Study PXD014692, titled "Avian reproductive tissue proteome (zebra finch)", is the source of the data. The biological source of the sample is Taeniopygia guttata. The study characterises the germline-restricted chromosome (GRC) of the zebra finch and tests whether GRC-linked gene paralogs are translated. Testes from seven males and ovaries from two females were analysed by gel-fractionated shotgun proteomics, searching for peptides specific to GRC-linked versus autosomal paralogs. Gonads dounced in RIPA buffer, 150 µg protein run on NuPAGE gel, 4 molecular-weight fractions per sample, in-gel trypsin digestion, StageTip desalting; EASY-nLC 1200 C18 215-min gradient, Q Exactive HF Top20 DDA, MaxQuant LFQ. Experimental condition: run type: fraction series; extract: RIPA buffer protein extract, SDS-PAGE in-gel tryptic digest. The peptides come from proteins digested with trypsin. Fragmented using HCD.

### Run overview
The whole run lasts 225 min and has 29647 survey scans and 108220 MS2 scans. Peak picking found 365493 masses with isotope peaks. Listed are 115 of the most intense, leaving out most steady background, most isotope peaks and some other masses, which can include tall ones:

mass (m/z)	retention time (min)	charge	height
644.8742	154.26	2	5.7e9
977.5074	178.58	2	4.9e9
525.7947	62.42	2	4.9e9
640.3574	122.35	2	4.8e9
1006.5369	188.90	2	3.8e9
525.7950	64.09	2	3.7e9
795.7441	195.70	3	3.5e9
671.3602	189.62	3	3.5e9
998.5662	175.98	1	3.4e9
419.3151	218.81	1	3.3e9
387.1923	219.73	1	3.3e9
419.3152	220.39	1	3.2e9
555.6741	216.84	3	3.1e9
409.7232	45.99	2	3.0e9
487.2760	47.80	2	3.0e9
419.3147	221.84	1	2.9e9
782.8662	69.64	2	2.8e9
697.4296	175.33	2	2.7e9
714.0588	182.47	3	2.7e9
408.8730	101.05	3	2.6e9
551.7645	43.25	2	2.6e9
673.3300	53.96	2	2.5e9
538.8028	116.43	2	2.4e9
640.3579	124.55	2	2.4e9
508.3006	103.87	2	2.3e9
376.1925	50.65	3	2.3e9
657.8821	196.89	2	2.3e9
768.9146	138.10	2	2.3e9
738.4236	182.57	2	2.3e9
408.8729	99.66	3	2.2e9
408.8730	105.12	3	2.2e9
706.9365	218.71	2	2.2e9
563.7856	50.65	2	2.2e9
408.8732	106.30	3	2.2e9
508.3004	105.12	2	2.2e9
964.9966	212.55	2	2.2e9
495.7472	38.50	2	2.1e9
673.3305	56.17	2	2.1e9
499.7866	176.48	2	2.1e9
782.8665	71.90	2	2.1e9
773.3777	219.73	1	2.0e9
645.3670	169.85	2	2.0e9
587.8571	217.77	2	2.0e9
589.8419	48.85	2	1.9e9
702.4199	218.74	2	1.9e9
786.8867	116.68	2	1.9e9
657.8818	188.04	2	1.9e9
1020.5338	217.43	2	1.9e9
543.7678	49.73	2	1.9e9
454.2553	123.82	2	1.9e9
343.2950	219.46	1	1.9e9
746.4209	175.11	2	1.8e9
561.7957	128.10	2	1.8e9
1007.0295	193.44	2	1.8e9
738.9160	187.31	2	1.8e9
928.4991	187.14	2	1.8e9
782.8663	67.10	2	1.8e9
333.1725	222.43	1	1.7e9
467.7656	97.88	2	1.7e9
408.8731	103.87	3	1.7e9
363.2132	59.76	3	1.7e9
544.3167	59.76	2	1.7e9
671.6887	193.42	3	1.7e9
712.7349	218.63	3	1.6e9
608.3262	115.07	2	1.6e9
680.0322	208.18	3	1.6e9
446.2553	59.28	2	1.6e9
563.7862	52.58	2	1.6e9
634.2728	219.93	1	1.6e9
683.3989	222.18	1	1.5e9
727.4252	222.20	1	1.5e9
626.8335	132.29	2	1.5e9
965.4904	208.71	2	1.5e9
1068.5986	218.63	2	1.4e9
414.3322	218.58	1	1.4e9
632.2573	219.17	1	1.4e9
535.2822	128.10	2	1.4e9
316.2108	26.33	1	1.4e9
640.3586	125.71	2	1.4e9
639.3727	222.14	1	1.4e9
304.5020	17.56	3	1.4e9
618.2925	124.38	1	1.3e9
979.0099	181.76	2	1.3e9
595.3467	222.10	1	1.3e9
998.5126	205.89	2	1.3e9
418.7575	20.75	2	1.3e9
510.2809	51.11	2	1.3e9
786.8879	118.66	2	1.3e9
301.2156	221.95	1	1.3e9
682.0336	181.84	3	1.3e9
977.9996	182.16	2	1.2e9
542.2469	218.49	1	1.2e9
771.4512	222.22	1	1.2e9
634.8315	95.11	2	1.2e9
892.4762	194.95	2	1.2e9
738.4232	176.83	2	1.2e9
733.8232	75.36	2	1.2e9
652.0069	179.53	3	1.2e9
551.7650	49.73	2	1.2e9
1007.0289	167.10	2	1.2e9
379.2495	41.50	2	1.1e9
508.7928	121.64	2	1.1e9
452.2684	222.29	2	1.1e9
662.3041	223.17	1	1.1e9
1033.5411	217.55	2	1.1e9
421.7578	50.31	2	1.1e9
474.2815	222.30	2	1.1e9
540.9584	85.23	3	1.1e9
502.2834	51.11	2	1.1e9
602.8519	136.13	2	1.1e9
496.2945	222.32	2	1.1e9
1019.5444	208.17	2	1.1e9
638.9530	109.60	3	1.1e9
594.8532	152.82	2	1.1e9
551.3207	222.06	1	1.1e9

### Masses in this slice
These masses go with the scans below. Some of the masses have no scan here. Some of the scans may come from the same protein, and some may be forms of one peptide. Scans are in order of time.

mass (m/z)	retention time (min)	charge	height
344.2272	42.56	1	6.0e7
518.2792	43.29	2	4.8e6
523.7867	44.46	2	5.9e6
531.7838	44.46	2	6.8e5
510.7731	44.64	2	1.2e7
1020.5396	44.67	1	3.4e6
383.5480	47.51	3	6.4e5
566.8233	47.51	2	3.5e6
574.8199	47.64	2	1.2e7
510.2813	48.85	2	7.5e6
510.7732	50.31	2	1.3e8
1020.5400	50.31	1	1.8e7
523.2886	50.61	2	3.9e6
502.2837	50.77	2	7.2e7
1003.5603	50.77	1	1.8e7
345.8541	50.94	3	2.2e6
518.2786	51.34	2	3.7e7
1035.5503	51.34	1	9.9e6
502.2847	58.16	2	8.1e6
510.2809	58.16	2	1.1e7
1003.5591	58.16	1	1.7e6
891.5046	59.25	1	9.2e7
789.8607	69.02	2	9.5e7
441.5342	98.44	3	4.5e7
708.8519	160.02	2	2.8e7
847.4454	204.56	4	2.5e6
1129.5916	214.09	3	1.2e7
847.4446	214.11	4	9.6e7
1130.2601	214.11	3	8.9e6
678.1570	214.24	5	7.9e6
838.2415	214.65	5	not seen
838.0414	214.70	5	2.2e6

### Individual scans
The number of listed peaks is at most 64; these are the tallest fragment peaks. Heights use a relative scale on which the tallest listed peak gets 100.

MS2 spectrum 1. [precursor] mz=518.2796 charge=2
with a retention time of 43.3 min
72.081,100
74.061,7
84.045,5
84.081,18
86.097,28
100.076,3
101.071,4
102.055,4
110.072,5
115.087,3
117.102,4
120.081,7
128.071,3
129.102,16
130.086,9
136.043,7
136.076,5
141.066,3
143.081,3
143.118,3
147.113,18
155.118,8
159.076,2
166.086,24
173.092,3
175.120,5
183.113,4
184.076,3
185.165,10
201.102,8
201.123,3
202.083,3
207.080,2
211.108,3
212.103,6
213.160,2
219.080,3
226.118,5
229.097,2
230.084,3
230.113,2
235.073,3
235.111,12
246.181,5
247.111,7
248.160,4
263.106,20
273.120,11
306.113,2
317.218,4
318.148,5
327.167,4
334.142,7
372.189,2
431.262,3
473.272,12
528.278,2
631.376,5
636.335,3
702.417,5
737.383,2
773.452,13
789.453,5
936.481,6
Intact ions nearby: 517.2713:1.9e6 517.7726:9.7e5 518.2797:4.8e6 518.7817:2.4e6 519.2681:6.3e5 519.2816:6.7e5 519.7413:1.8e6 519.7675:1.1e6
First choice: VM[Dioxidation]AALSNAVK [0.90]
Interpreted peaks: 72.081 -> immonium V | 84.081 -> immonium K-NH3 | 86.097 -> immonium L/I | 115.087 -> internal-AA-CO | 129.102 -> y1-H2O | 130.086 -> y1-NH3 | 143.081 -> internal-AA | 147.113 -> y1 | 183.113 -> internal-LS-H2O | 201.123 -> internal-LS | 202.083 -> internal-SN | 207.080 -> internal-M[Dioxidation]A-CO | 235.073 -> internal-M[Dioxidation]A | 235.111 -> a2 | 246.181 -> y2 | 263.106 -> b2 | 273.120 -> internal-SNA | 306.113 -> internal-M[Dioxidation]AA | 317.218 -> y3 | 334.142 -> b3 | 372.189 -> internal-SNAV | 431.262 -> y4 | 631.376 -> y6 | 702.417 -> y7 | 773.452 -> y8 | 936.481 -> y9

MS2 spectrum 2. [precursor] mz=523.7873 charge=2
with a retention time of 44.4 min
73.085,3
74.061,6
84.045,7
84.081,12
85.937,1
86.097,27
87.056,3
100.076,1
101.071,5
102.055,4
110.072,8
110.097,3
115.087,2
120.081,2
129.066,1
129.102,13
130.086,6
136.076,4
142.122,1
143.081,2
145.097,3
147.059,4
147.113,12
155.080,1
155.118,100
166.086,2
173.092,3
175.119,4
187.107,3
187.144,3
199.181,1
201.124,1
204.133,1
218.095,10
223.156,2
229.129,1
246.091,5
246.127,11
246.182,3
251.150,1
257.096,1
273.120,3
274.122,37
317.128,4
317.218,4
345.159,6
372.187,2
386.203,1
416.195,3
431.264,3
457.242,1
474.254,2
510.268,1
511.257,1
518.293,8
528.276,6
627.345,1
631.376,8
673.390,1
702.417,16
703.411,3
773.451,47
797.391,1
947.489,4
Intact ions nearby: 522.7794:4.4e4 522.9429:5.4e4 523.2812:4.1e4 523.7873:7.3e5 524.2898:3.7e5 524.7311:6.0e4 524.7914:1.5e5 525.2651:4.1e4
First choice: unassigned

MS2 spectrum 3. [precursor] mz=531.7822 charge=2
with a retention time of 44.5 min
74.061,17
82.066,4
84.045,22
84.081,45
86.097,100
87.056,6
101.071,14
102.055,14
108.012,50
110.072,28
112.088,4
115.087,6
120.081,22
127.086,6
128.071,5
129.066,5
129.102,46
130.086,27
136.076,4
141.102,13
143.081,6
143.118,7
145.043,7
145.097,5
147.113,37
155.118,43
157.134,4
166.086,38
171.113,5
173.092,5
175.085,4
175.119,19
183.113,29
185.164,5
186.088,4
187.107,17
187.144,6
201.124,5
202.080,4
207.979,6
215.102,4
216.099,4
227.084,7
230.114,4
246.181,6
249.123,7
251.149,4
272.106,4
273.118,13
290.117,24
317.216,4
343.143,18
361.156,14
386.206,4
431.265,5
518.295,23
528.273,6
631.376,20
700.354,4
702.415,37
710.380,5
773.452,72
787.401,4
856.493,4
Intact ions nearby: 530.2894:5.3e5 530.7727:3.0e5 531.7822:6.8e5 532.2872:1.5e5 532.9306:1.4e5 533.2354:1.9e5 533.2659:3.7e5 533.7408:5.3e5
Relative to scan 1, the neutral mass is about 27.01 Da heavier. Shared peaks include scan 1's y1, y2, y3, y4, y6, y7 and y8. Shifted by that mass: that scan's b2 to 290.117, b3 to 361.156.
First choice: [Carbamyl]-VM[Oxidation]AALSNAVK [0.85] or something else [0.15]
Interpreted peaks: 84.081 -> immonium K-NH3 | 86.097 -> immonium L/I | 87.056 -> immonium N | 115.087 -> a1 | 129.102 -> y1-H2O | 130.086 -> y1-NH3 | 143.081 -> b1 | 143.118 -> internal-AV-CO | 147.113 -> y1 | 171.113 -> internal-AV | 183.113 -> internal-LS-H2O | 186.088 -> internal-NA | 201.124 -> internal-LS | 202.080 -> internal-SN | 246.181 -> y2 | 272.106 -> b2-H2O | 273.118 -> internal-SNA | 290.117 -> b2 | 317.216 -> y3 | 343.143 -> b3-H2O | 361.156 -> b3 | 386.206 -> internal-ALSN | 431.265 -> y4 | 518.295 -> y5 | 631.376 -> y6 | 702.415 -> y7 | 773.452 -> y8 | 856.493 -> y9-CH4SO

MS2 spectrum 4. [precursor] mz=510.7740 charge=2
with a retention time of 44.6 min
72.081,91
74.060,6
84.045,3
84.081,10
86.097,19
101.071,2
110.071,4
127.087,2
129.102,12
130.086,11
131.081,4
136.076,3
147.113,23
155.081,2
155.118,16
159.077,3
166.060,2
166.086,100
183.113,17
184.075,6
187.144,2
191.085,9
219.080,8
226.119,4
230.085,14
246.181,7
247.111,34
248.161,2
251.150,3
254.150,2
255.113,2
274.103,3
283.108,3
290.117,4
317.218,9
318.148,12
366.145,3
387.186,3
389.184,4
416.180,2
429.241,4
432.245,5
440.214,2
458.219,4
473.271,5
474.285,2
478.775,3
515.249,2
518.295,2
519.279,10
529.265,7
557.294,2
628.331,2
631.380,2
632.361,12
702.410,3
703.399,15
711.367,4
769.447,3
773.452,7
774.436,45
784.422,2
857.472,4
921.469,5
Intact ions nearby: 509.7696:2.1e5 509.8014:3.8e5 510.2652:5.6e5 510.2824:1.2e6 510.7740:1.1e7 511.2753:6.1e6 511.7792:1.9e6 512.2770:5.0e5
Compared with scan 3, the neutral mass is about 42.02 Da lighter. Shared peaks include scan 3's y1, y2 and y3.
First choice: VM[Oxidation]AALSN[Deamidated]AVK [0.99]
Interpreted peaks: 72.081 -> immonium V | 84.081 -> immonium K-NH3 | 86.097 -> immonium L/I | 129.102 -> y1-H2O | 130.086 -> y1-NH3 | 147.113 -> y1 | 183.113 -> b2-CH4SO | 191.085 -> internal-M[Oxidation]A-CO | 219.080 -> internal-M[Oxidation]A | 246.181 -> y2 | 247.111 -> b2 | 254.150 -> b3-CH4SO | 274.103 -> internal-SN[Deamidated]A | 290.117 -> internal-M[Oxidation]AA | 317.218 -> y3 | 318.148 -> b3 | 387.186 -> internal-ALSN[Deamidated] | 389.184 -> b4 | 432.245 -> y4 | 478.775 -> precursor-CH4SO 2+ | 519.279 -> y5 | 632.361 -> y6 | 703.399 -> y7 | 711.367 -> b8-CH4SO | 774.436 -> y8 | 857.472 -> y9-CH4SO | 921.469 -> y9

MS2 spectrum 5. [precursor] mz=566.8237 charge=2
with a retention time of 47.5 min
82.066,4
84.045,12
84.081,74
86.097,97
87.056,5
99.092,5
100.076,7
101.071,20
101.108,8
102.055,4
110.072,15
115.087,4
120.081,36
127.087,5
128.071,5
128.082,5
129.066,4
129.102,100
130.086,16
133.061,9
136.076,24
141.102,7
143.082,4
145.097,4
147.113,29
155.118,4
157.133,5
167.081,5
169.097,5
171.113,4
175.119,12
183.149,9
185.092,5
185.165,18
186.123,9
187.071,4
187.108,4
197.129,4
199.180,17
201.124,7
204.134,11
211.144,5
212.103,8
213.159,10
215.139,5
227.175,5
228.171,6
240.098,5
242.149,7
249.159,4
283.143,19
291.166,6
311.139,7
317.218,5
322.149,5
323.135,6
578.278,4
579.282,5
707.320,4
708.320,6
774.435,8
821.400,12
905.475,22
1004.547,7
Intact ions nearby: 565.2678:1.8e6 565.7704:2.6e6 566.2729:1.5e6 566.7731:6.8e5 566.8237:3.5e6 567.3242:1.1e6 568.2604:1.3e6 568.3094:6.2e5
Compared with scan 4, this peptide measures about 112.10 Da heavier. Shared peaks include that scan's y1, y3 and y8.
First choice: KVMAALSN[Deamidated]AVK [0.90]
Interpreted peaks: 84.081 -> immonium K-NH3 | 86.097 -> immonium L/I | 101.108 -> a1 | 129.102 -> y1-H2O | 130.086 -> y1-NH3 | 147.113 -> y1 | 211.144 -> b2-NH3 | 228.171 -> b2 | 317.218 -> y3 | 774.435 -> y8 | 905.475 -> y9 | 1004.547 -> y10

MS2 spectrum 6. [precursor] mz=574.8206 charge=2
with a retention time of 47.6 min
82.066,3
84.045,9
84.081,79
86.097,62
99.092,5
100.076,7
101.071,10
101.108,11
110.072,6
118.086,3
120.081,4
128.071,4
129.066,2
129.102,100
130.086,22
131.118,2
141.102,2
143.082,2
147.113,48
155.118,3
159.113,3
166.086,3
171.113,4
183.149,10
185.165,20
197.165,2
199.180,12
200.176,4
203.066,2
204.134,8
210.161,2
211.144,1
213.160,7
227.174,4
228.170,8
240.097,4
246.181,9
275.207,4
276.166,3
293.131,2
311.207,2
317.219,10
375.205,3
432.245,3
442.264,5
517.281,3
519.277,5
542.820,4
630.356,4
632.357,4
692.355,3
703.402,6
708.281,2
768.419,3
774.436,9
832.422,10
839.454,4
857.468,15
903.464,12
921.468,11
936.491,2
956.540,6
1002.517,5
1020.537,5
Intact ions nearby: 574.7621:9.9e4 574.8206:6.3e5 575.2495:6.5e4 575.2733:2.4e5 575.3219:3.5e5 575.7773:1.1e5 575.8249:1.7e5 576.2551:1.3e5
Compared with scan 5, the neutral mass is about 15.99 Da heavier. The peaks in common include scan 5's b2, y1, y3 and y8. Shifted by that mass: scan 5's y9 to 921.468, y10 to 1020.537.
First choice: KVM[Oxidation]AALSN[Deamidated]AVK [0.99]
Interpreted peaks: 84.081 -> immonium K-NH3 | 86.097 -> immonium L/I | 101.108 -> a1 | 129.102 -> y1-H2O | 130.086 -> y1-NH3 | 143.082 -> internal-AA | 147.113 -> y1 | 171.113 -> internal-AV | 200.176 -> a2 | 203.066 -> internal-SN[Deamidated] | 210.161 -> b2-H2O | 211.144 -> b2-NH3 | 228.170 -> b2 | 246.181 -> y2 | 311.207 -> b3-CH4SO | 317.219 -> y3 | 375.205 -> b3 | 432.245 -> y4 | 517.281 -> b5 | 519.277 -> y5 | 542.820 -> precursor-CH4SO 2+ | 630.356 -> b6 | 632.357 -> y6 | 703.402 -> y7 | 768.419 -> b8-CH4SO | 774.436 -> y8 | 832.422 -> b8 | 857.468 -> y9-CH4SO | 903.464 -> b9 | 921.468 -> y9 | 956.540 -> y10-CH4SO | 1002.517 -> b10 | 1020.537 -> y10

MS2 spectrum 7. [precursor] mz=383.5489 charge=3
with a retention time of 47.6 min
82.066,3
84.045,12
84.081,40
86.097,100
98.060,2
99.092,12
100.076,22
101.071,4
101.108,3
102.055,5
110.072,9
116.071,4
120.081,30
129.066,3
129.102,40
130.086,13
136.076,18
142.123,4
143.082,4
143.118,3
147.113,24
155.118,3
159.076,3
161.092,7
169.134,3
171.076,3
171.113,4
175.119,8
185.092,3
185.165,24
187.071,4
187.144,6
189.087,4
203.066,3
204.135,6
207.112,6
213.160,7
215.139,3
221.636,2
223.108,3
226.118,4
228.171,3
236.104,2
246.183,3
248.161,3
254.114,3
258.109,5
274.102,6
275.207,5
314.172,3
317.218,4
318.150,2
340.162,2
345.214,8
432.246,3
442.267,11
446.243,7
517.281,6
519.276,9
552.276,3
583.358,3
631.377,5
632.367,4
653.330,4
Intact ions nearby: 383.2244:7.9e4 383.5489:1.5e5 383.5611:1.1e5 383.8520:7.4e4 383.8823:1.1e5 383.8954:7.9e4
Same neutral mass as scan 6, in a different charge state and at about the same time. Recurring here: that scan's b2, b5, y1, y2, y3, y4, y5 and y6.
First choice: KVM[Oxidation]AALSN[Deamidated]AVK [0.99]
Interpreted peaks: 84.081 -> immonium K-NH3 | 86.097 -> immonium L/I | 101.108 -> a1 | 129.102 -> y1-H2O | 130.086 -> y1-NH3 | 147.113 -> y1 | 228.171 -> b2 | 246.183 -> y2 | 274.102 -> internal-SN[Deamidated]A | 317.218 -> y3 | 318.150 -> internal-VM[Oxidation]A | 432.246 -> y4 | 446.243 -> b4 | 517.281 -> b5 | 519.276 -> y5 | 632.367 -> y6

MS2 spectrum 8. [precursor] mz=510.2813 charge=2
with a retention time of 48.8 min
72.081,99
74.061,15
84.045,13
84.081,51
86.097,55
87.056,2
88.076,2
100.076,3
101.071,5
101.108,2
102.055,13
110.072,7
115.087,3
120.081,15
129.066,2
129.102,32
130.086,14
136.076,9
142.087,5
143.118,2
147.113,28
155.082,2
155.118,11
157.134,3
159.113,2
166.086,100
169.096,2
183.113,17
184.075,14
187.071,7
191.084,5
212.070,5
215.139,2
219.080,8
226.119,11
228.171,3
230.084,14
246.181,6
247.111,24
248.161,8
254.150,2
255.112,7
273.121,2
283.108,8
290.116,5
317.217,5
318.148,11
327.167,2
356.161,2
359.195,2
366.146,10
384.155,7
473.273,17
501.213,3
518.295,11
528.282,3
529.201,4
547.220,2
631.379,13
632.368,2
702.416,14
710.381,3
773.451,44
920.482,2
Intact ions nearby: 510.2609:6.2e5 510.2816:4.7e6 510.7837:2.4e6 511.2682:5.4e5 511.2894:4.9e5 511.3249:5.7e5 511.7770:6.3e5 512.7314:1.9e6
Against scan 4, this peptide measures about 0.99 Da lighter. Recurring here: scan 4's b2, b3, y1, y2 and y3. Shifted by that mass: that scan's y5 to 518.295, y6 to 631.379, y7 to 702.416, y8 to 773.451, y9 to 920.482.
First choice: VM[Oxidation]AALSNAVK [0.99]
Interpreted peaks: 72.081 -> immonium V | 84.081 -> immonium K-NH3 | 86.097 -> immonium L/I | 87.056 -> immonium N | 101.108 -> immonium K | 129.102 -> y1-H2O | 130.086 -> y1-NH3 | 147.113 -> y1 | 183.113 -> b2-CH4SO | 191.084 -> internal-M[Oxidation]A-CO | 219.080 -> internal-M[Oxidation]A | 228.171 -> y2-H2O | 246.181 -> y2 | 247.111 -> b2 | 254.150 -> b3-CH4SO | 273.121 -> internal-SNA | 290.116 -> internal-M[Oxidation]AA | 317.217 -> y3 | 318.148 -> b3 | 518.295 -> y5 | 631.379 -> y6 | 702.416 -> y7 | 710.381 -> b8-CH4SO | 773.451 -> y8 | 920.482 -> y9

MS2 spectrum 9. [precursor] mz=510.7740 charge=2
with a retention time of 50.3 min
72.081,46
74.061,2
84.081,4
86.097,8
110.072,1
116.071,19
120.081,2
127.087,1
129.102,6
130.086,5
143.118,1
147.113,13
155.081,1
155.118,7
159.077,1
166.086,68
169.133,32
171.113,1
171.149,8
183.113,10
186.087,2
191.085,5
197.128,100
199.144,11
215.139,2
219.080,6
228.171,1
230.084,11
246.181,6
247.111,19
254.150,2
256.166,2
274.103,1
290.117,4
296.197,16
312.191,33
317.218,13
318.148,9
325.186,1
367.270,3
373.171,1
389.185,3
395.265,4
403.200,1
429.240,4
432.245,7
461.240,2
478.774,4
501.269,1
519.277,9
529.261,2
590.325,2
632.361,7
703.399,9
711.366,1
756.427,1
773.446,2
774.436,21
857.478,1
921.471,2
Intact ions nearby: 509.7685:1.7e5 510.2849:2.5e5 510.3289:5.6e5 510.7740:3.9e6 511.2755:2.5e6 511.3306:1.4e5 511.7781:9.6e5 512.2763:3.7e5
Same precursor as scan 4, but 6 min later. The peaks in common include that scan's y2, y3, y4, y5, y6, y7, y8 and y9.
First choice: VM[Oxidation]AALSN[Deamidated]AVK [0.99]
Interpreted peaks: 72.081 -> immonium V | 84.081 -> immonium K-NH3 | 86.097 -> immonium L/I | 129.102 -> y1-H2O | 130.086 -> y1-NH3 | 147.113 -> y1 | 183.113 -> b2-CH4SO | 228.171 -> y2-H2O | 246.181 -> y2 | 247.111 -> b2 | 254.150 -> b3-CH4SO | 256.166 -> internal-AAL | 274.103 -> internal-SN[Deamidated]A | 290.117 -> internal-M[Oxidation]AA | 317.218 -> y3 | 318.148 -> b3 | 325.186 -> b4-CH4SO | 373.171 -> internal-SN[Deamidated]AV | 389.185 -> b4 | 403.200 -> internal-M[Oxidation]AAL | 429.240 -> y9-CH4SO 2+ | 432.245 -> y4 | 461.240 -> y9 2+ | 478.774 -> precursor-CH4SO 2+ | 501.269 -> y5-H2O | 519.277 -> y5 | 632.361 -> y6 | 703.399 -> y7 | 711.366 -> b8-CH4SO | 756.427 -> y8-H2O | 774.436 -> y8 | 857.478 -> y9-CH4SO | 921.471 -> y9

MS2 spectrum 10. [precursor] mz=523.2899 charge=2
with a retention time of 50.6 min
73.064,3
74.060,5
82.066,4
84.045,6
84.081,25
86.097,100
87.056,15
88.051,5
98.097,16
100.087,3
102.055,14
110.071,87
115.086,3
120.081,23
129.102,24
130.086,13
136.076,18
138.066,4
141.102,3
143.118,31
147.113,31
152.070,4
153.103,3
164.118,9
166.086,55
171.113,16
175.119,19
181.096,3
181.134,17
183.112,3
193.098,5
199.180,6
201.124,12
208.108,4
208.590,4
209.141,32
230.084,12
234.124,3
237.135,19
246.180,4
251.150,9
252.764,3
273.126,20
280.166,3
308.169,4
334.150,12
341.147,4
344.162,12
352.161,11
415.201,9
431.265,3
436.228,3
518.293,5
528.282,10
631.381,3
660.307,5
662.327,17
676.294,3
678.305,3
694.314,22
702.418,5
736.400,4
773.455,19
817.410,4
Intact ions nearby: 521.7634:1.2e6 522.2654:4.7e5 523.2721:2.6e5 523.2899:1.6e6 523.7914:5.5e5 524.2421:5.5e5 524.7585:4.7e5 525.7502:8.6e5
Compared with scan 8, the neutral mass is about 26.02 Da heavier. The peaks in common include scan 8's y1, y2, y5, y6, y7 and y8. Shifted by that mass: scan 8's b2 to 273.126, b3 to 344.162.
First choice: [Delta:H(2)C(2)]-VM[Oxidation]AALSNAVK [0.90]
Interpreted peaks: 84.081 -> immonium K-NH3 | 86.097 -> immonium L/I | 87.056 -> immonium N | 98.097 -> a1 | 129.102 -> y1-H2O | 130.086 -> y1-NH3 | 147.113 -> y1 | 246.180 -> y2 | 273.126 -> b2 | 280.166 -> b3-CH4SO | 344.162 -> b3 | 415.201 -> b4 | 431.265 -> y4 | 518.293 -> y5 | 528.282 -> b5 | 631.381 -> y6 | 702.418 -> y7 | 736.400 -> b8-CH4SO | 773.455 -> y8

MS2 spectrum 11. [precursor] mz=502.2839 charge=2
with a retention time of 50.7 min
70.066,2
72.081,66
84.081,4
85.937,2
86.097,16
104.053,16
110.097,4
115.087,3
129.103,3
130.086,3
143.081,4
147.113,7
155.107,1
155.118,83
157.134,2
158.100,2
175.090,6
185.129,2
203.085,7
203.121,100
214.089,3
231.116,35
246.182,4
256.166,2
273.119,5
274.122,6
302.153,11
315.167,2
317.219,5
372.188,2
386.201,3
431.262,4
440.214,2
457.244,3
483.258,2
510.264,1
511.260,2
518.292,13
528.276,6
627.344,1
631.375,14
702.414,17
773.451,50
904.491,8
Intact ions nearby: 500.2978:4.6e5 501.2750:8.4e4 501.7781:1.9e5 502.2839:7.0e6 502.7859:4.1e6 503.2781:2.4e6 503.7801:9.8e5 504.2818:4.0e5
Compared with scan 8, the neutral mass is about 15.99 Da lighter. Shared peaks include scan 8's y1, y2, y3, y5, y6, y7 and y8. Moved by the same mass: scan 8's b2 to 231.116, b3 to 302.153, y9 to 904.491.
First choice: VMAALSNAVK [0.99]
Interpreted peaks: 72.081 -> immonium V | 84.081 -> immonium K-NH3 | 86.097 -> immonium L/I | 104.053 -> immonium M | 115.087 -> internal-AA-CO | 129.103 -> y1-H2O | 130.086 -> y1-NH3 | 143.081 -> internal-AA | 147.113 -> y1 | 157.134 -> internal-AL-CO | 175.090 -> internal-MA-CO | 185.129 -> internal-AL | 203.085 -> internal-MA | 203.121 -> a2 | 231.116 -> b2 | 246.182 -> y2 | 256.166 -> internal-AAL | 273.119 -> internal-SNA | 274.122 -> internal-MAA | 302.153 -> b3 | 315.167 -> internal-LSN | 317.219 -> y3 | 372.188 -> internal-SNAV | 386.201 -> internal-ALSN | 431.262 -> y4 | 518.292 -> y5 | 631.375 -> y6 | 702.414 -> y7 | 773.451 -> y8 | 904.491 -> y9

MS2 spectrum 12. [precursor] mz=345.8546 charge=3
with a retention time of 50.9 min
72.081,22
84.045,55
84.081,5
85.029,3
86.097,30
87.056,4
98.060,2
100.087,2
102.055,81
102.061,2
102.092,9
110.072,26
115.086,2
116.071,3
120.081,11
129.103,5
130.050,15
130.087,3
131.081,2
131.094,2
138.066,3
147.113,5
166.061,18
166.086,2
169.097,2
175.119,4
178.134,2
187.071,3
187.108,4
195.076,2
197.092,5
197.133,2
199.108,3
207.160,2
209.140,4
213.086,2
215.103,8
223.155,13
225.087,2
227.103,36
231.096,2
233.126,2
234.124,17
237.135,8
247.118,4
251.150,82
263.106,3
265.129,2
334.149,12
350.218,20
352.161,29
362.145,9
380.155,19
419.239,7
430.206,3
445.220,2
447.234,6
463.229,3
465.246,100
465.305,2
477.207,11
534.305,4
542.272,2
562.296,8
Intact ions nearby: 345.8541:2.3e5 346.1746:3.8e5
First choice: no confident match

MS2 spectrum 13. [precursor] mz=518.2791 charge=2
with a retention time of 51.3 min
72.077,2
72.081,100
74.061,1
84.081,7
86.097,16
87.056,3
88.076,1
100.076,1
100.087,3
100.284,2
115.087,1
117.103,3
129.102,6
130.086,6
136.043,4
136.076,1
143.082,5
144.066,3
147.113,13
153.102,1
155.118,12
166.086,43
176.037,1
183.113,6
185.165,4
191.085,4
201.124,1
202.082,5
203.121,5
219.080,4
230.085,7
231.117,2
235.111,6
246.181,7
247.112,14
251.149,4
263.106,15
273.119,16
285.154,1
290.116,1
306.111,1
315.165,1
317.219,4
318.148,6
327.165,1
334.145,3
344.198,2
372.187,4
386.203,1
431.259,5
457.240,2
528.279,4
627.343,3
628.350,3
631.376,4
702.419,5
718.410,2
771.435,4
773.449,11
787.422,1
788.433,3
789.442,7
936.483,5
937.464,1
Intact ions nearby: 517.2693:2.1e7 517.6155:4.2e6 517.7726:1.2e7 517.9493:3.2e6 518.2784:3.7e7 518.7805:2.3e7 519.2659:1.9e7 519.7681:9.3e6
Same precursor as scan 1, but 8 min later. The peaks in common include that scan's y1, y2, y3, y4, y6, y7, y8 and y9.
First choice: VM[Dioxidation]AALSNAVK [0.90]
Interpreted peaks: 72.081 -> immonium V | 84.081 -> immonium K-NH3 | 86.097 -> immonium L/I | 87.056 -> immonium N | 115.087 -> internal-AA-CO | 129.102 -> y1-H2O | 130.086 -> y1-NH3 | 143.082 -> internal-AA | 147.113 -> y1 | 183.113 -> internal-LS-H2O | 201.124 -> internal-LS | 202.082 -> internal-SN | 235.111 -> a2 | 246.181 -> y2 | 263.106 -> b2 | 273.119 -> internal-SNA | 285.154 -> internal-NAV | 306.111 -> internal-M[Dioxidation]AA | 315.165 -> internal-LSN | 317.219 -> y3 | 334.145 -> b3 | 372.187 -> internal-SNAV | 386.203 -> internal-ALSN | 431.259 -> y4 | 631.376 -> y6 | 702.419 -> y7 | 773.449 -> y8 | 936.483 -> y9

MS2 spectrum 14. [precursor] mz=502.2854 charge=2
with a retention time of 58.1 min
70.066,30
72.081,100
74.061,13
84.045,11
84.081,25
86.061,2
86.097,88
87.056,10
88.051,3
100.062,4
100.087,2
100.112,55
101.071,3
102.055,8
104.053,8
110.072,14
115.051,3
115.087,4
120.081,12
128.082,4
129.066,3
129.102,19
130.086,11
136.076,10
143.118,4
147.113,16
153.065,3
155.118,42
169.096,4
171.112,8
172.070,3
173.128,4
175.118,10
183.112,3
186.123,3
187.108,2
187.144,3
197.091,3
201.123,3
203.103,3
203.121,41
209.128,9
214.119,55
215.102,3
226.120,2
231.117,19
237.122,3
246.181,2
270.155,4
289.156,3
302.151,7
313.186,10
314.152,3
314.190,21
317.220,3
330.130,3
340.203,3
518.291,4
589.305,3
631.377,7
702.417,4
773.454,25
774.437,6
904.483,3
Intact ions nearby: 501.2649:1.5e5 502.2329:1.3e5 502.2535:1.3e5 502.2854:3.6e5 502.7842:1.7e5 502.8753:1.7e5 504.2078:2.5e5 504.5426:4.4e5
Same precursor as scan 11, but 7 min later. The peaks in common include scan 11's y1, y2, y3, y5, y6, y7, y8 and y9.
First choice: VMAALSNAVK [0.99]
Interpreted peaks: 72.081 -> immonium V | 84.081 -> immonium K-NH3 | 86.097 -> immonium L/I | 87.056 -> immonium N | 104.053 -> immonium M | 129.102 -> y1-H2O | 130.086 -> y1-NH3 | 143.118 -> internal-AV-CO | 147.113 -> y1 | 171.112 -> internal-AV | 173.128 -> internal-LS-CO | 183.112 -> internal-LS-H2O | 201.123 -> internal-LS | 203.121 -> a2 | 231.117 -> b2 | 246.181 -> y2 | 302.151 -> b3 | 317.220 -> y3 | 518.291 -> y5 | 631.377 -> y6 | 702.417 -> y7 | 773.454 -> y8 | 904.483 -> y9

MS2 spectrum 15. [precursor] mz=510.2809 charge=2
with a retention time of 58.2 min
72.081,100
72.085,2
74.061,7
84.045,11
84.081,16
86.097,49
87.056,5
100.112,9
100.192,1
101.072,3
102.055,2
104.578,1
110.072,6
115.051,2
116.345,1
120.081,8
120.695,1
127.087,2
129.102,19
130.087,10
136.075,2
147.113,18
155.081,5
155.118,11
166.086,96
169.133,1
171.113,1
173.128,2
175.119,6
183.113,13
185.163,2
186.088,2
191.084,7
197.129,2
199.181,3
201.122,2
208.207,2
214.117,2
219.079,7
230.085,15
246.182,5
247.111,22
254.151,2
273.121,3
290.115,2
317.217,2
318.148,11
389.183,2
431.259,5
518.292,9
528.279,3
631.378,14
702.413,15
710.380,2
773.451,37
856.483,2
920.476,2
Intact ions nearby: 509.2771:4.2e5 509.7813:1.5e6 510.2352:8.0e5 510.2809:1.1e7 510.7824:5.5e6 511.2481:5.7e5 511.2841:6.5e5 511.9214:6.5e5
Same precursor as scan 8, but 9 min later. The peaks in common include that scan's y1, y2, y3, y5, y6, y7, y8 and y9.
First choice: VM[Oxidation]AALSNAVK [0.99]
Interpreted peaks: 72.081 -> immonium V | 84.081 -> immonium K-NH3 | 86.097 -> immonium L/I | 87.056 -> immonium N | 129.102 -> y1-H2O | 130.087 -> y1-NH3 | 147.113 -> y1 | 171.113 -> internal-AV | 173.128 -> internal-LS-CO | 183.113 -> b2-CH4SO | 186.088 -> internal-NA | 191.084 -> internal-M[Oxidation]A-CO | 201.122 -> internal-LS | 219.079 -> internal-M[Oxidation]A | 246.182 -> y2 | 247.111 -> b2 | 254.151 -> b3-CH4SO | 273.121 -> internal-SNA | 290.115 -> internal-M[Oxidation]AA | 317.217 -> y3 | 318.148 -> b3 | 389.183 -> b4 | 431.259 -> y4 | 518.292 -> y5 | 631.378 -> y6 | 702.413 -> y7 | 710.380 -> b8-CH4SO | 773.451 -> y8 | 856.483 -> y9-CH4SO | 920.476 -> y9

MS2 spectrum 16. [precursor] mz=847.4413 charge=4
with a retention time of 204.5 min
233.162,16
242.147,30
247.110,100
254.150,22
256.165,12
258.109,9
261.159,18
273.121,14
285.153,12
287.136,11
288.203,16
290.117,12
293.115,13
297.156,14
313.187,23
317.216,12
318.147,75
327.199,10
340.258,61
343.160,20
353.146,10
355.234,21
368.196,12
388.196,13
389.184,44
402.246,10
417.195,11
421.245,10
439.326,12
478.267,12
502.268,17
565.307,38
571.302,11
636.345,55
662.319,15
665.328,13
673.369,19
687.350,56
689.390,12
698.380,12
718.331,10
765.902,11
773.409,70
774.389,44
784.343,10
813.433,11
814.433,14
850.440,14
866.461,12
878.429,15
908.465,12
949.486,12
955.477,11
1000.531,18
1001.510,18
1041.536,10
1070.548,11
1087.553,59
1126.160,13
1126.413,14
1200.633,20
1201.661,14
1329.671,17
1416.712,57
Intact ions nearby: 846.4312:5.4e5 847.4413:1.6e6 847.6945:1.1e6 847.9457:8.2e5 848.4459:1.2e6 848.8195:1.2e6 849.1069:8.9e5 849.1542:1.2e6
First choice: VM[Oxidation]AALSNAVKNLDNLSQALSELSNLHAYNLR at M+1 [0.30] or VM[Oxidation]AALSNAVKN[Deamidated]LDNLSQALSELSNLHAYNLR [0.30] or VM[Oxidation]AALSNAVKNLDN[Deamidated]LSQALSELSNLHAYNLR [0.30] or VM[Oxidation]AALSN[Deamidated]AVKNLDNLSQALSELSNLHAYNLR [0.10]
Interpreted peaks for the first candidate: 247.110 -> b2 | 254.150 -> b3-CH4SO | 256.165 -> internal-AAL | 273.121 -> internal-SNA | 285.153 -> internal-NAV | 287.136 -> internal-SQA | 288.203 -> y2 | 290.117 -> internal-M[Oxidation]AA | 313.187 -> internal-QAL | 318.147 -> b3 | 343.160 -> internal-NLD | 389.184 -> b4 | 402.246 -> y3 | 417.195 -> internal-SELS | 502.268 -> b5 | 565.307 -> y4 | 636.345 -> y5 | 773.409 -> y6 | 774.389 -> b8 | 908.465 -> y16 2+ | 1000.531 -> y8 | 1070.548 -> y9-NH3 | 1087.553 -> y9 | 1200.633 -> y10 | 1329.671 -> y11 | 1416.712 -> y12

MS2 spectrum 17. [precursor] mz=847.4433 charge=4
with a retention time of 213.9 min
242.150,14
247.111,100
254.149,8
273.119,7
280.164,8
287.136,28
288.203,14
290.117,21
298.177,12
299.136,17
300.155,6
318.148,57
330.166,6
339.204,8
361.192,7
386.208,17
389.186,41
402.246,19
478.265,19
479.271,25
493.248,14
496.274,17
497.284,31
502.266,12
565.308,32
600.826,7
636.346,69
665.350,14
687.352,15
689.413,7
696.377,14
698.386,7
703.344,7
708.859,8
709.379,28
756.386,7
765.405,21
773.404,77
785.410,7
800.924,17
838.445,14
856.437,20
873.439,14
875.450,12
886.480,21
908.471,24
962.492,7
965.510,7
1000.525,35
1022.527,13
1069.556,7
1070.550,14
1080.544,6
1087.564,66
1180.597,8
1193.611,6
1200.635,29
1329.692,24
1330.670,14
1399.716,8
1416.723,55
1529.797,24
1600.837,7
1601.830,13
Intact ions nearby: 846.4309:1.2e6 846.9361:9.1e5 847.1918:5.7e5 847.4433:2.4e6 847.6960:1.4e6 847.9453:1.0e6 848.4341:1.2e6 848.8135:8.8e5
First choice: VM[Oxidation]AALSNAVKNLDN[Deamidated]LSQALSELSNLHAYNLR [0.45] or VM[Oxidation]AALSNAVKNLDNLSQALSELSNLHAYNLR at M+1 [0.35] or VM[Oxidation]AALSNAVKNLDNLSQ[Deamidated]ALSELSNLHAYNLR [0.10] or VM[Oxidation]AALSNAVKN[Deamidated]LDNLSQALSELSNLHAYNLR [0.05]
Interpreted peaks for the first candidate: 247.111 -> b2 | 254.149 -> b3-CH4SO | 273.119 -> internal-SNA | 287.136 -> internal-SQA | 288.203 -> y2 | 290.117 -> internal-M[Oxidation]AA | 318.148 -> b3 | 330.166 -> internal-LSE | 361.192 -> a4 | 389.186 -> b4 | 402.246 -> y3 | 502.266 -> b5 | 565.308 -> y4 | 600.826 -> y10 2+ | 636.346 -> y5 | 665.350 -> y11 2+ | 703.344 -> b7 | 708.859 -> y12 2+ | 756.386 -> y6-NH3 | 765.405 -> y13 2+ | 773.404 -> y6 | 800.924 -> y14 2+ | 873.439 -> b9 | 886.480 -> y7 | 908.471 -> y16 2+ | 962.492 -> y26 3+ | 1000.525 -> y8 | 1022.527 -> y18 2+ | 1069.556 -> y9-H2O | 1070.550 -> y9-NH3 | 1087.564 -> y9 | 1193.611 -> y21 2+ | 1200.635 -> y10 | 1329.692 -> y11 | 1399.716 -> y25 2+ | 1416.723 -> y12 | 1529.797 -> y13 | 1600.837 -> y14

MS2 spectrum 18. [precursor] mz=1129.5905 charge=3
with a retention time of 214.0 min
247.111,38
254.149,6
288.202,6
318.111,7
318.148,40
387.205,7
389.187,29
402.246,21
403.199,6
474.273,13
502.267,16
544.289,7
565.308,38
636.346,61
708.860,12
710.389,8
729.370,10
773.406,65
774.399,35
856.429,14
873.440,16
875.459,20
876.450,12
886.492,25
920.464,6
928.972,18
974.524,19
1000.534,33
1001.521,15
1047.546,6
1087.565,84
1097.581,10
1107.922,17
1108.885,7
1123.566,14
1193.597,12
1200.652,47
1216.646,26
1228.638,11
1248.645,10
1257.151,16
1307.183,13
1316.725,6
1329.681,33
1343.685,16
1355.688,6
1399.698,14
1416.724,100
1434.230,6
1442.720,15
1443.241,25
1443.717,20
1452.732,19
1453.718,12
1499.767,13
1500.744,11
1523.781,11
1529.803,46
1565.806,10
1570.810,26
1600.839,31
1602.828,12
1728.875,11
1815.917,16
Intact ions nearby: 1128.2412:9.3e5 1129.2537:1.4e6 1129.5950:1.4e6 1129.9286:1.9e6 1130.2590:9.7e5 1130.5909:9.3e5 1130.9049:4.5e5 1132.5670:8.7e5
First choice: VM[Oxidation]AALSNAVKNLDNLSQALSELSNLHAYNLR at M+1 [0.70] or VM[Oxidation]AALSNAVKNLDN[Deamidated]LSQALSELSNLHAYNLR [0.20]
Interpreted peaks for the first candidate: 247.111 -> b2 | 254.149 -> b3-CH4SO | 288.202 -> y2 | 318.148 -> b3 | 387.205 -> y6 2+ | 389.187 -> b4 | 402.246 -> y3 | 403.199 -> internal-M[Oxidation]AAL | 474.273 -> a5 | 502.267 -> b5 | 544.289 -> y9 2+ | 565.308 -> y4 | 636.346 -> y5 | 708.860 -> y12 2+ | 729.370 -> b14 2+ | 773.406 -> y6 | 856.429 -> b9-NH3 | 873.440 -> b9 | 886.492 -> y7 | 920.464 -> b18-NH3 2+ | 928.972 -> b18 2+ | 1000.534 -> y8 | 1087.565 -> y9 | 1097.581 -> b11-H2O | 1107.922 -> precursor-CH4SO 3+ | 1123.566 -> precursor-NH3 3+ | 1193.597 -> b23 2+ | 1200.652 -> y10 | 1248.645 -> y22-NH3 2+ | 1257.151 -> y22 2+ | 1307.183 -> b25 2+ | 1329.681 -> y11 | 1343.685 -> b13 | 1399.698 -> y12-NH3 | 1416.724 -> y12 | 1434.230 -> y26-NH3 2+ | 1442.720 -> y26 2+ | 1529.803 -> y13 | 1570.810 -> b15 | 1600.839 -> y14 | 1728.875 -> y15 | 1815.917 -> y16

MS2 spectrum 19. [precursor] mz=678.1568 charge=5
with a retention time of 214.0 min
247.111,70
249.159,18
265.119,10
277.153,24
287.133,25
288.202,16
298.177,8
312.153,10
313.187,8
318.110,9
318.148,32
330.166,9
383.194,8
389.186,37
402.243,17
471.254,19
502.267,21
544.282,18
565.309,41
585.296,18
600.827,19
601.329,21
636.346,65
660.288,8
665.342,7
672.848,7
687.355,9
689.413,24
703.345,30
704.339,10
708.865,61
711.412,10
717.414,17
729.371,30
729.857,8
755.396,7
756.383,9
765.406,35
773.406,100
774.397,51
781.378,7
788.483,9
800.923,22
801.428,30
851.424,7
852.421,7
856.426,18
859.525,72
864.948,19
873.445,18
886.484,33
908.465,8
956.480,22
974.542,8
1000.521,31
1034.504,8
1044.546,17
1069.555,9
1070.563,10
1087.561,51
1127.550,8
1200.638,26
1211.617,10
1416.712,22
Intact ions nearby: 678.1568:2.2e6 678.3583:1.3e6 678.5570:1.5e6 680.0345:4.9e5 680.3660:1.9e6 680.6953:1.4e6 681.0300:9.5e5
First choice: VM[Oxidation]AALSNAVKNLDNLSQALSELSNLHAYNLR at M+1 [0.90]
Interpreted peaks: 247.111 -> b2 | 287.133 -> internal-SQA | 288.202 -> y2 | 312.153 -> internal-LSE-H2O | 313.187 -> internal-QAL | 318.148 -> b3 | 330.166 -> internal-LSE | 389.186 -> b4 | 402.243 -> y3 | 471.254 -> internal-KNLD | 502.267 -> b5 | 544.282 -> y9 2+ | 565.309 -> y4 | 600.827 -> y10 2+ | 601.329 -> y10 2+ isotope | 636.346 -> y5 | 665.342 -> y11 2+ | 703.345 -> b7 | 708.865 -> y12 2+ | 729.371 -> b14 2+ | 756.383 -> b8-H2O | 765.406 -> y13 2+ | 773.406 -> y6 | 800.923 -> y14 2+ | 801.428 -> y14 2+ isotope | 856.426 -> b9-NH3 | 864.948 -> y15 2+ | 873.445 -> b9 | 886.484 -> y7 | 908.465 -> y16 2+ | 1000.521 -> y8 | 1069.555 -> y9-H2O | 1070.563 -> y9-H2O isotope | 1087.561 -> y9 | 1200.638 -> y10 | 1416.712 -> y12

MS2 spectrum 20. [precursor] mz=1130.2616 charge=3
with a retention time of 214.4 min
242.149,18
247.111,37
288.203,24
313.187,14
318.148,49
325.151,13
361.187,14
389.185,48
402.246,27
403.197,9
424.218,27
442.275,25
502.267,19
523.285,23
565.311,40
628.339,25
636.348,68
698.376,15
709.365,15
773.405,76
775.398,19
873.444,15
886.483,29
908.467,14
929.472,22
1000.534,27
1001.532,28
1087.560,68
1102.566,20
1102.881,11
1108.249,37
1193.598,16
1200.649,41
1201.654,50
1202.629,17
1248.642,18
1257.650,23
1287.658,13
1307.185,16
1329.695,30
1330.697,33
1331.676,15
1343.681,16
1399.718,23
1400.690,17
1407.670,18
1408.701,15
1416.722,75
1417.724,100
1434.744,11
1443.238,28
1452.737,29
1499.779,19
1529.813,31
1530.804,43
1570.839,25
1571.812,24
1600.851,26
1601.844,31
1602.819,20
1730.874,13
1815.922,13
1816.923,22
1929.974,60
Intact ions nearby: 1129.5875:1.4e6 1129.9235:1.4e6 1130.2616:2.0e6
First choice: VM[Oxidation]AALSNAVKNLDN[Deamidated]LSQALSELSNLHAYNLR at M+2 [0.55] or VM[Oxidation]AALSNAVKN[Deamidated]LDNLSQALSELSNLHAYNLR at M+2 [0.30]
Interpreted peaks for the first candidate: 247.111 -> b2 | 288.203 -> y2 | 313.187 -> internal-QAL | 318.148 -> b3 | 361.187 -> a4 | 389.185 -> b4 | 402.246 -> y3 | 502.267 -> b5 | 565.311 -> y4 | 636.348 -> y5 | 773.405 -> y6 | 873.444 -> b9 | 886.483 -> y7 | 908.467 -> y16 2+ | 929.472 -> b18 2+ | 1000.534 -> y8 | 1001.532 -> b10 | 1087.560 -> y9 | 1108.249 -> precursor-CH4SO 3+ | 1193.598 -> y21 2+ | 1200.649 -> y10 | 1201.654 -> y10 isotope | 1248.642 -> y22-H2O 2+ | 1257.650 -> y22 2+ | 1307.185 -> y23 2+ | 1329.695 -> y11 | 1330.697 -> y11 isotope | 1343.681 -> b13 | 1399.718 -> y25 2+ | 1416.722 -> y12 | 1417.724 -> y12 isotope | 1434.744 -> y26-NH3 2+ | 1443.238 -> y26 2+ | 1499.779 -> y27 2+ | 1529.813 -> y13 | 1530.804 -> y13 isotope | 1570.839 -> y29 2+ | 1571.812 -> b15 | 1600.851 -> y14 | 1601.844 -> y14 isotope | 1815.922 -> y16 | 1816.923 -> y16 isotope

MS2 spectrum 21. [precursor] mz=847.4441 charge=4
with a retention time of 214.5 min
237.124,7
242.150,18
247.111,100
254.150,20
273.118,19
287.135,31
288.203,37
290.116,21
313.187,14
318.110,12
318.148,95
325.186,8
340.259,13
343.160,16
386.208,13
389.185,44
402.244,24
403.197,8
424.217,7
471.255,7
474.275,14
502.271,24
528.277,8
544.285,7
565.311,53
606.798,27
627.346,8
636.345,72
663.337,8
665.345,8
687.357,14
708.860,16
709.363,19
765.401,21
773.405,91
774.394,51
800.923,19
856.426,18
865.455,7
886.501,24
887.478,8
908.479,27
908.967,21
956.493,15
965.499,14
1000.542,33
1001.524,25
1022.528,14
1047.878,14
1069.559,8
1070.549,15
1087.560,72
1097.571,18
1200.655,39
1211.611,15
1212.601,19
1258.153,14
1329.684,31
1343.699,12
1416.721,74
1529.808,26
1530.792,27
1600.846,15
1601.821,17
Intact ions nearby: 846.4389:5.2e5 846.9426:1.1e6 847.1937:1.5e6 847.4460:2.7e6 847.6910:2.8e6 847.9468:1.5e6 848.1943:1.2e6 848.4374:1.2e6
Compared with scan 4, the neutral mass is about 2366.21 Da heavier. The peaks in common include scan 4's b2, b3 and b4.
First choice: VM[Oxidation]AALSNAVKNLDNLSQ[Deamidated]ALSELSNLHAYNLR [0.55] or VM[Oxidation]AALSNAVKNLDNLSQALSELSNLHAYNLR at M+1 [0.20] or VM[Oxidation]AALSNAVKNLDN[Deamidated]LSQALSELSNLHAYNLR [0.10]
Interpreted peaks for the first candidate: 247.111 -> b2 | 254.150 -> b3-CH4SO | 273.118 -> internal-SNA | 288.203 -> y2 | 290.116 -> internal-M[Oxidation]AA | 318.148 -> b3 | 325.186 -> b4-CH4SO | 343.160 -> internal-NLD | 389.185 -> b4 | 402.244 -> y3 | 403.197 -> internal-M[Oxidation]AAL | 471.255 -> internal-KNLD | 474.275 -> a5 | 502.271 -> b5 | 544.285 -> y9 2+ | 565.311 -> y4 | 636.345 -> y5 | 663.337 -> b13-H2O 2+ | 665.345 -> y11 2+ | 708.860 -> y12 2+ | 709.363 -> y12 2+ isotope | 765.401 -> y13 2+ | 773.405 -> y6 | 774.394 -> b8 | 800.923 -> y14 2+ | 856.426 -> b9-NH3 | 865.455 -> y15 2+ | 886.501 -> y7 | 908.967 -> y16 2+ | 956.493 -> y17-H2O 2+ | 965.499 -> y17 2+ | 1000.542 -> y8 | 1022.528 -> y18 2+ | 1069.559 -> y9-H2O | 1070.549 -> y9-NH3 | 1087.560 -> y9 | 1097.571 -> b11-H2O | 1200.655 -> y10 | 1329.684 -> y11 | 1343.699 -> b13 | 1416.721 -> y12 | 1529.808 -> y13 | 1600.846 -> y14

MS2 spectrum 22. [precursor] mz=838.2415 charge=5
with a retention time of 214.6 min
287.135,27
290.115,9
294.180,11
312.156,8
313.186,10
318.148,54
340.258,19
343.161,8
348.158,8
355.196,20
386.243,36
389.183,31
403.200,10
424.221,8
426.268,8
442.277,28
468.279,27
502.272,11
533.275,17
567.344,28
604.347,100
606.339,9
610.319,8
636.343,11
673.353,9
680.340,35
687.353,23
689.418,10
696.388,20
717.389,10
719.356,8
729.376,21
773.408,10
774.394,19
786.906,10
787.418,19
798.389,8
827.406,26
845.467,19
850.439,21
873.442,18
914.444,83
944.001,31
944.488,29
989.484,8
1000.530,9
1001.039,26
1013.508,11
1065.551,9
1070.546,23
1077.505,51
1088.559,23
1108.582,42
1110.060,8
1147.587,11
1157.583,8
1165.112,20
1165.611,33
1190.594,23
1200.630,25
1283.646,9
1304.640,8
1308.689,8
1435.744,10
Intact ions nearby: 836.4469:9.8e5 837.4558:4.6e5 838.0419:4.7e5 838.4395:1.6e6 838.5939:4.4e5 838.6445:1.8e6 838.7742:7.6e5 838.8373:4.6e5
First choice: VM[Oxidation]AALSNAVKNLDNLSQALSELSNLHAYNLRVDPVNFK at M+2 [0.75] or VM[Oxidation]AALSNAVKNLDNLSQ[Deamidated]ALSELSNLHAYNLRVDPVNFK at M+1 [0.05] or something else [0.20]
Interpreted peaks for the first candidate: 287.135 -> internal-SQA | 290.115 -> internal-M[Oxidation]AA | 294.180 -> y2 | 312.156 -> internal-VDP | 313.186 -> internal-QAL | 318.148 -> b3 | 343.161 -> internal-NLD | 389.183 -> b4 | 403.200 -> internal-M[Oxidation]AAL | 502.272 -> b5 | 604.347 -> y5 | 729.376 -> b14 2+ | 774.394 -> b8 | 786.906 -> y13 2+ | 873.442 -> b9 | 944.001 -> y16 2+ | 1000.530 -> y17 2+ | 1001.039 -> y17 2+ isotope | 1108.582 -> y19 2+ | 1165.112 -> y20 2+ | 1165.611 -> y20 2+ isotope | 1200.630 -> y21 2+ | 1435.744 -> y12

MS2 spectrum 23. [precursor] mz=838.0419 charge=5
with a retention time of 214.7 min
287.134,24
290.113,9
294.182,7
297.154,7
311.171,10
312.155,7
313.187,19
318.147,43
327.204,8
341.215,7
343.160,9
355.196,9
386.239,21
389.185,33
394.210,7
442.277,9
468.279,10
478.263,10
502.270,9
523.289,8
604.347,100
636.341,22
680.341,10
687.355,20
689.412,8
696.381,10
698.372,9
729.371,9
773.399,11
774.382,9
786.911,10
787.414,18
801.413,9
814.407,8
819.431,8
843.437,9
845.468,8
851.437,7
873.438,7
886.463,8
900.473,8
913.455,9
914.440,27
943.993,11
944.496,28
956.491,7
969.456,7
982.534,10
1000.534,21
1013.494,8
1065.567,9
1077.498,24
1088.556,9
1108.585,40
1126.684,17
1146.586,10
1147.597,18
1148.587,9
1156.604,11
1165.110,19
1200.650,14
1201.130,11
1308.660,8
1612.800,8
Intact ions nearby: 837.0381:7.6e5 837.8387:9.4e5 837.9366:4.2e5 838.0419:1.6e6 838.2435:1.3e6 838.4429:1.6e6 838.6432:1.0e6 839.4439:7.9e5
First choice: VM[Oxidation]AALSNAVKNLDNLSQALSELSNLHAYNLRVDPVNFK at M+1 [0.80] or VM[Oxidation]AALSNAVKNLDNLSQ[Deamidated]ALSELSNLHAYNLRVDPVNFK [0.05] or something else [0.15]
Interpreted peaks for the first candidate: 287.134 -> internal-SQA | 290.113 -> internal-M[Oxidation]AA | 294.182 -> y2 | 311.171 -> internal-PVN | 312.155 -> internal-VDP | 313.187 -> internal-QAL | 318.147 -> b3 | 343.160 -> internal-NLD | 389.185 -> b4 | 502.270 -> b5 | 604.347 -> y5 | 729.371 -> b14 2+ | 774.382 -> b8 | 786.911 -> y13 2+ | 787.414 -> y13 2+ isotope | 801.413 -> y7-NH3 | 843.437 -> y22 3+ | 873.438 -> b9 | 900.473 -> y15 2+ | 943.993 -> y16 2+ | 944.496 -> y16 2+ isotope | 1000.534 -> y17 2+ | 1108.585 -> y19 2+ | 1156.604 -> y20-NH3 2+ | 1165.110 -> y20 2+ | 1200.650 -> y21 2+

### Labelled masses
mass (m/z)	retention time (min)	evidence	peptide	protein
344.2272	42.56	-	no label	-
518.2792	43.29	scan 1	VM[Dioxidation]AALSNAVK	HBAD (or a close relative)
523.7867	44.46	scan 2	no label	-
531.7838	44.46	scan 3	[Carbamyl]-VM[Oxidation]AALSNAVK	HBAD (or a close relative)
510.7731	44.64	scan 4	VM[Oxidation]AALSN[Deamidated]AVK	HBAD (or a close relative)
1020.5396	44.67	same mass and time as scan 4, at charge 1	VM[Oxidation]AALSN[Deamidated]AVK	HBAD (or a close relative)
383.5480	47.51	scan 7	KVM[Oxidation]AALSN[Deamidated]AVK	HBAD (or a close relative)
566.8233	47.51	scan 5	KVMAALSN[Deamidated]AVK	HBAD (or a close relative)
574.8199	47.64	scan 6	KVM[Oxidation]AALSN[Deamidated]AVK	HBAD (or a close relative)
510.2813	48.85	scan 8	VM[Oxidation]AALSNAVK	HBAD (or a close relative)
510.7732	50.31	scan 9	VM[Oxidation]AALSN[Deamidated]AVK	HBAD (or a close relative)
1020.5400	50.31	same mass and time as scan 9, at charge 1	VM[Oxidation]AALSN[Deamidated]AVK	HBAD (or a close relative)
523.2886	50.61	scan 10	[Delta:H(2)C(2)]-VM[Oxidation]AALSNAVK	HBAD (or a close relative)
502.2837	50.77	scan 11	VMAALSNAVK	HBAD (or a close relative)
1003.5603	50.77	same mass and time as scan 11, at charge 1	VMAALSNAVK	HBAD (or a close relative)
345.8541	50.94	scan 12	no label	-
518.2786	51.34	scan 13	VM[Dioxidation]AALSNAVK	HBAD (or a close relative)
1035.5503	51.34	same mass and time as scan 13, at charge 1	VM[Dioxidation]AALSNAVK	HBAD (or a close relative)
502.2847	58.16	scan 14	VMAALSNAVK	HBAD (or a close relative)
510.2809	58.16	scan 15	VM[Oxidation]AALSNAVK	HBAD (or a close relative)
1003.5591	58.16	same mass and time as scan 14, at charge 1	VMAALSNAVK	HBAD (or a close relative)
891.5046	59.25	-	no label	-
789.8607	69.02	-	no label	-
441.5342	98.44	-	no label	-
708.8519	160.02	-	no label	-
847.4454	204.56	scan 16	VM[Oxidation]AALSNAVKNLDNLSQALSELSNLHAYNLR at M+1 (uncertain)	HBAD (or a close relative)
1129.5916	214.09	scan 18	VM[Oxidation]AALSNAVKNLDNLSQALSELSNLHAYNLR at M+1 (uncertain)	HBAD (or a close relative)
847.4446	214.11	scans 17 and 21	VM[Oxidation]AALSNAVKNLDNLSQ[Deamidated]ALSELSNLHAYNLR (uncertain)	HBAD (or a close relative)
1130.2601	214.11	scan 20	VM[Oxidation]AALSNAVKNLDN[Deamidated]LSQALSELSNLHAYNLR at M+2 (uncertain)	HBAD (or a close relative)
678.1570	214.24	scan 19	VM[Oxidation]AALSNAVKNLDNLSQALSELSNLHAYNLR at M+1	HBAD (or a close relative)
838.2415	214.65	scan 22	VM[Oxidation]AALSNAVKNLDNLSQALSELSNLHAYNLRVDPVNFK at M+2 (uncertain)	HBAD (or a close relative), if the peptide is right
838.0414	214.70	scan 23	VM[Oxidation]AALSNAVKNLDNLSQALSELSNLHAYNLRVDPVNFK at M+1 (uncertain)	HBAD (or a close relative)

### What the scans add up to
- Scans 1, 3, 4, 5, 6, 7, 8, 9, 10, 11, 13, 14, 15, 16, 17, 18, 19, 20, 21 and 23: 4 peptides of Hemoglobin alpha, subunit D (HBAD, B5FXM1). These scans cover residues 61-99 of its 141 residues. Scan 22 may belong here too.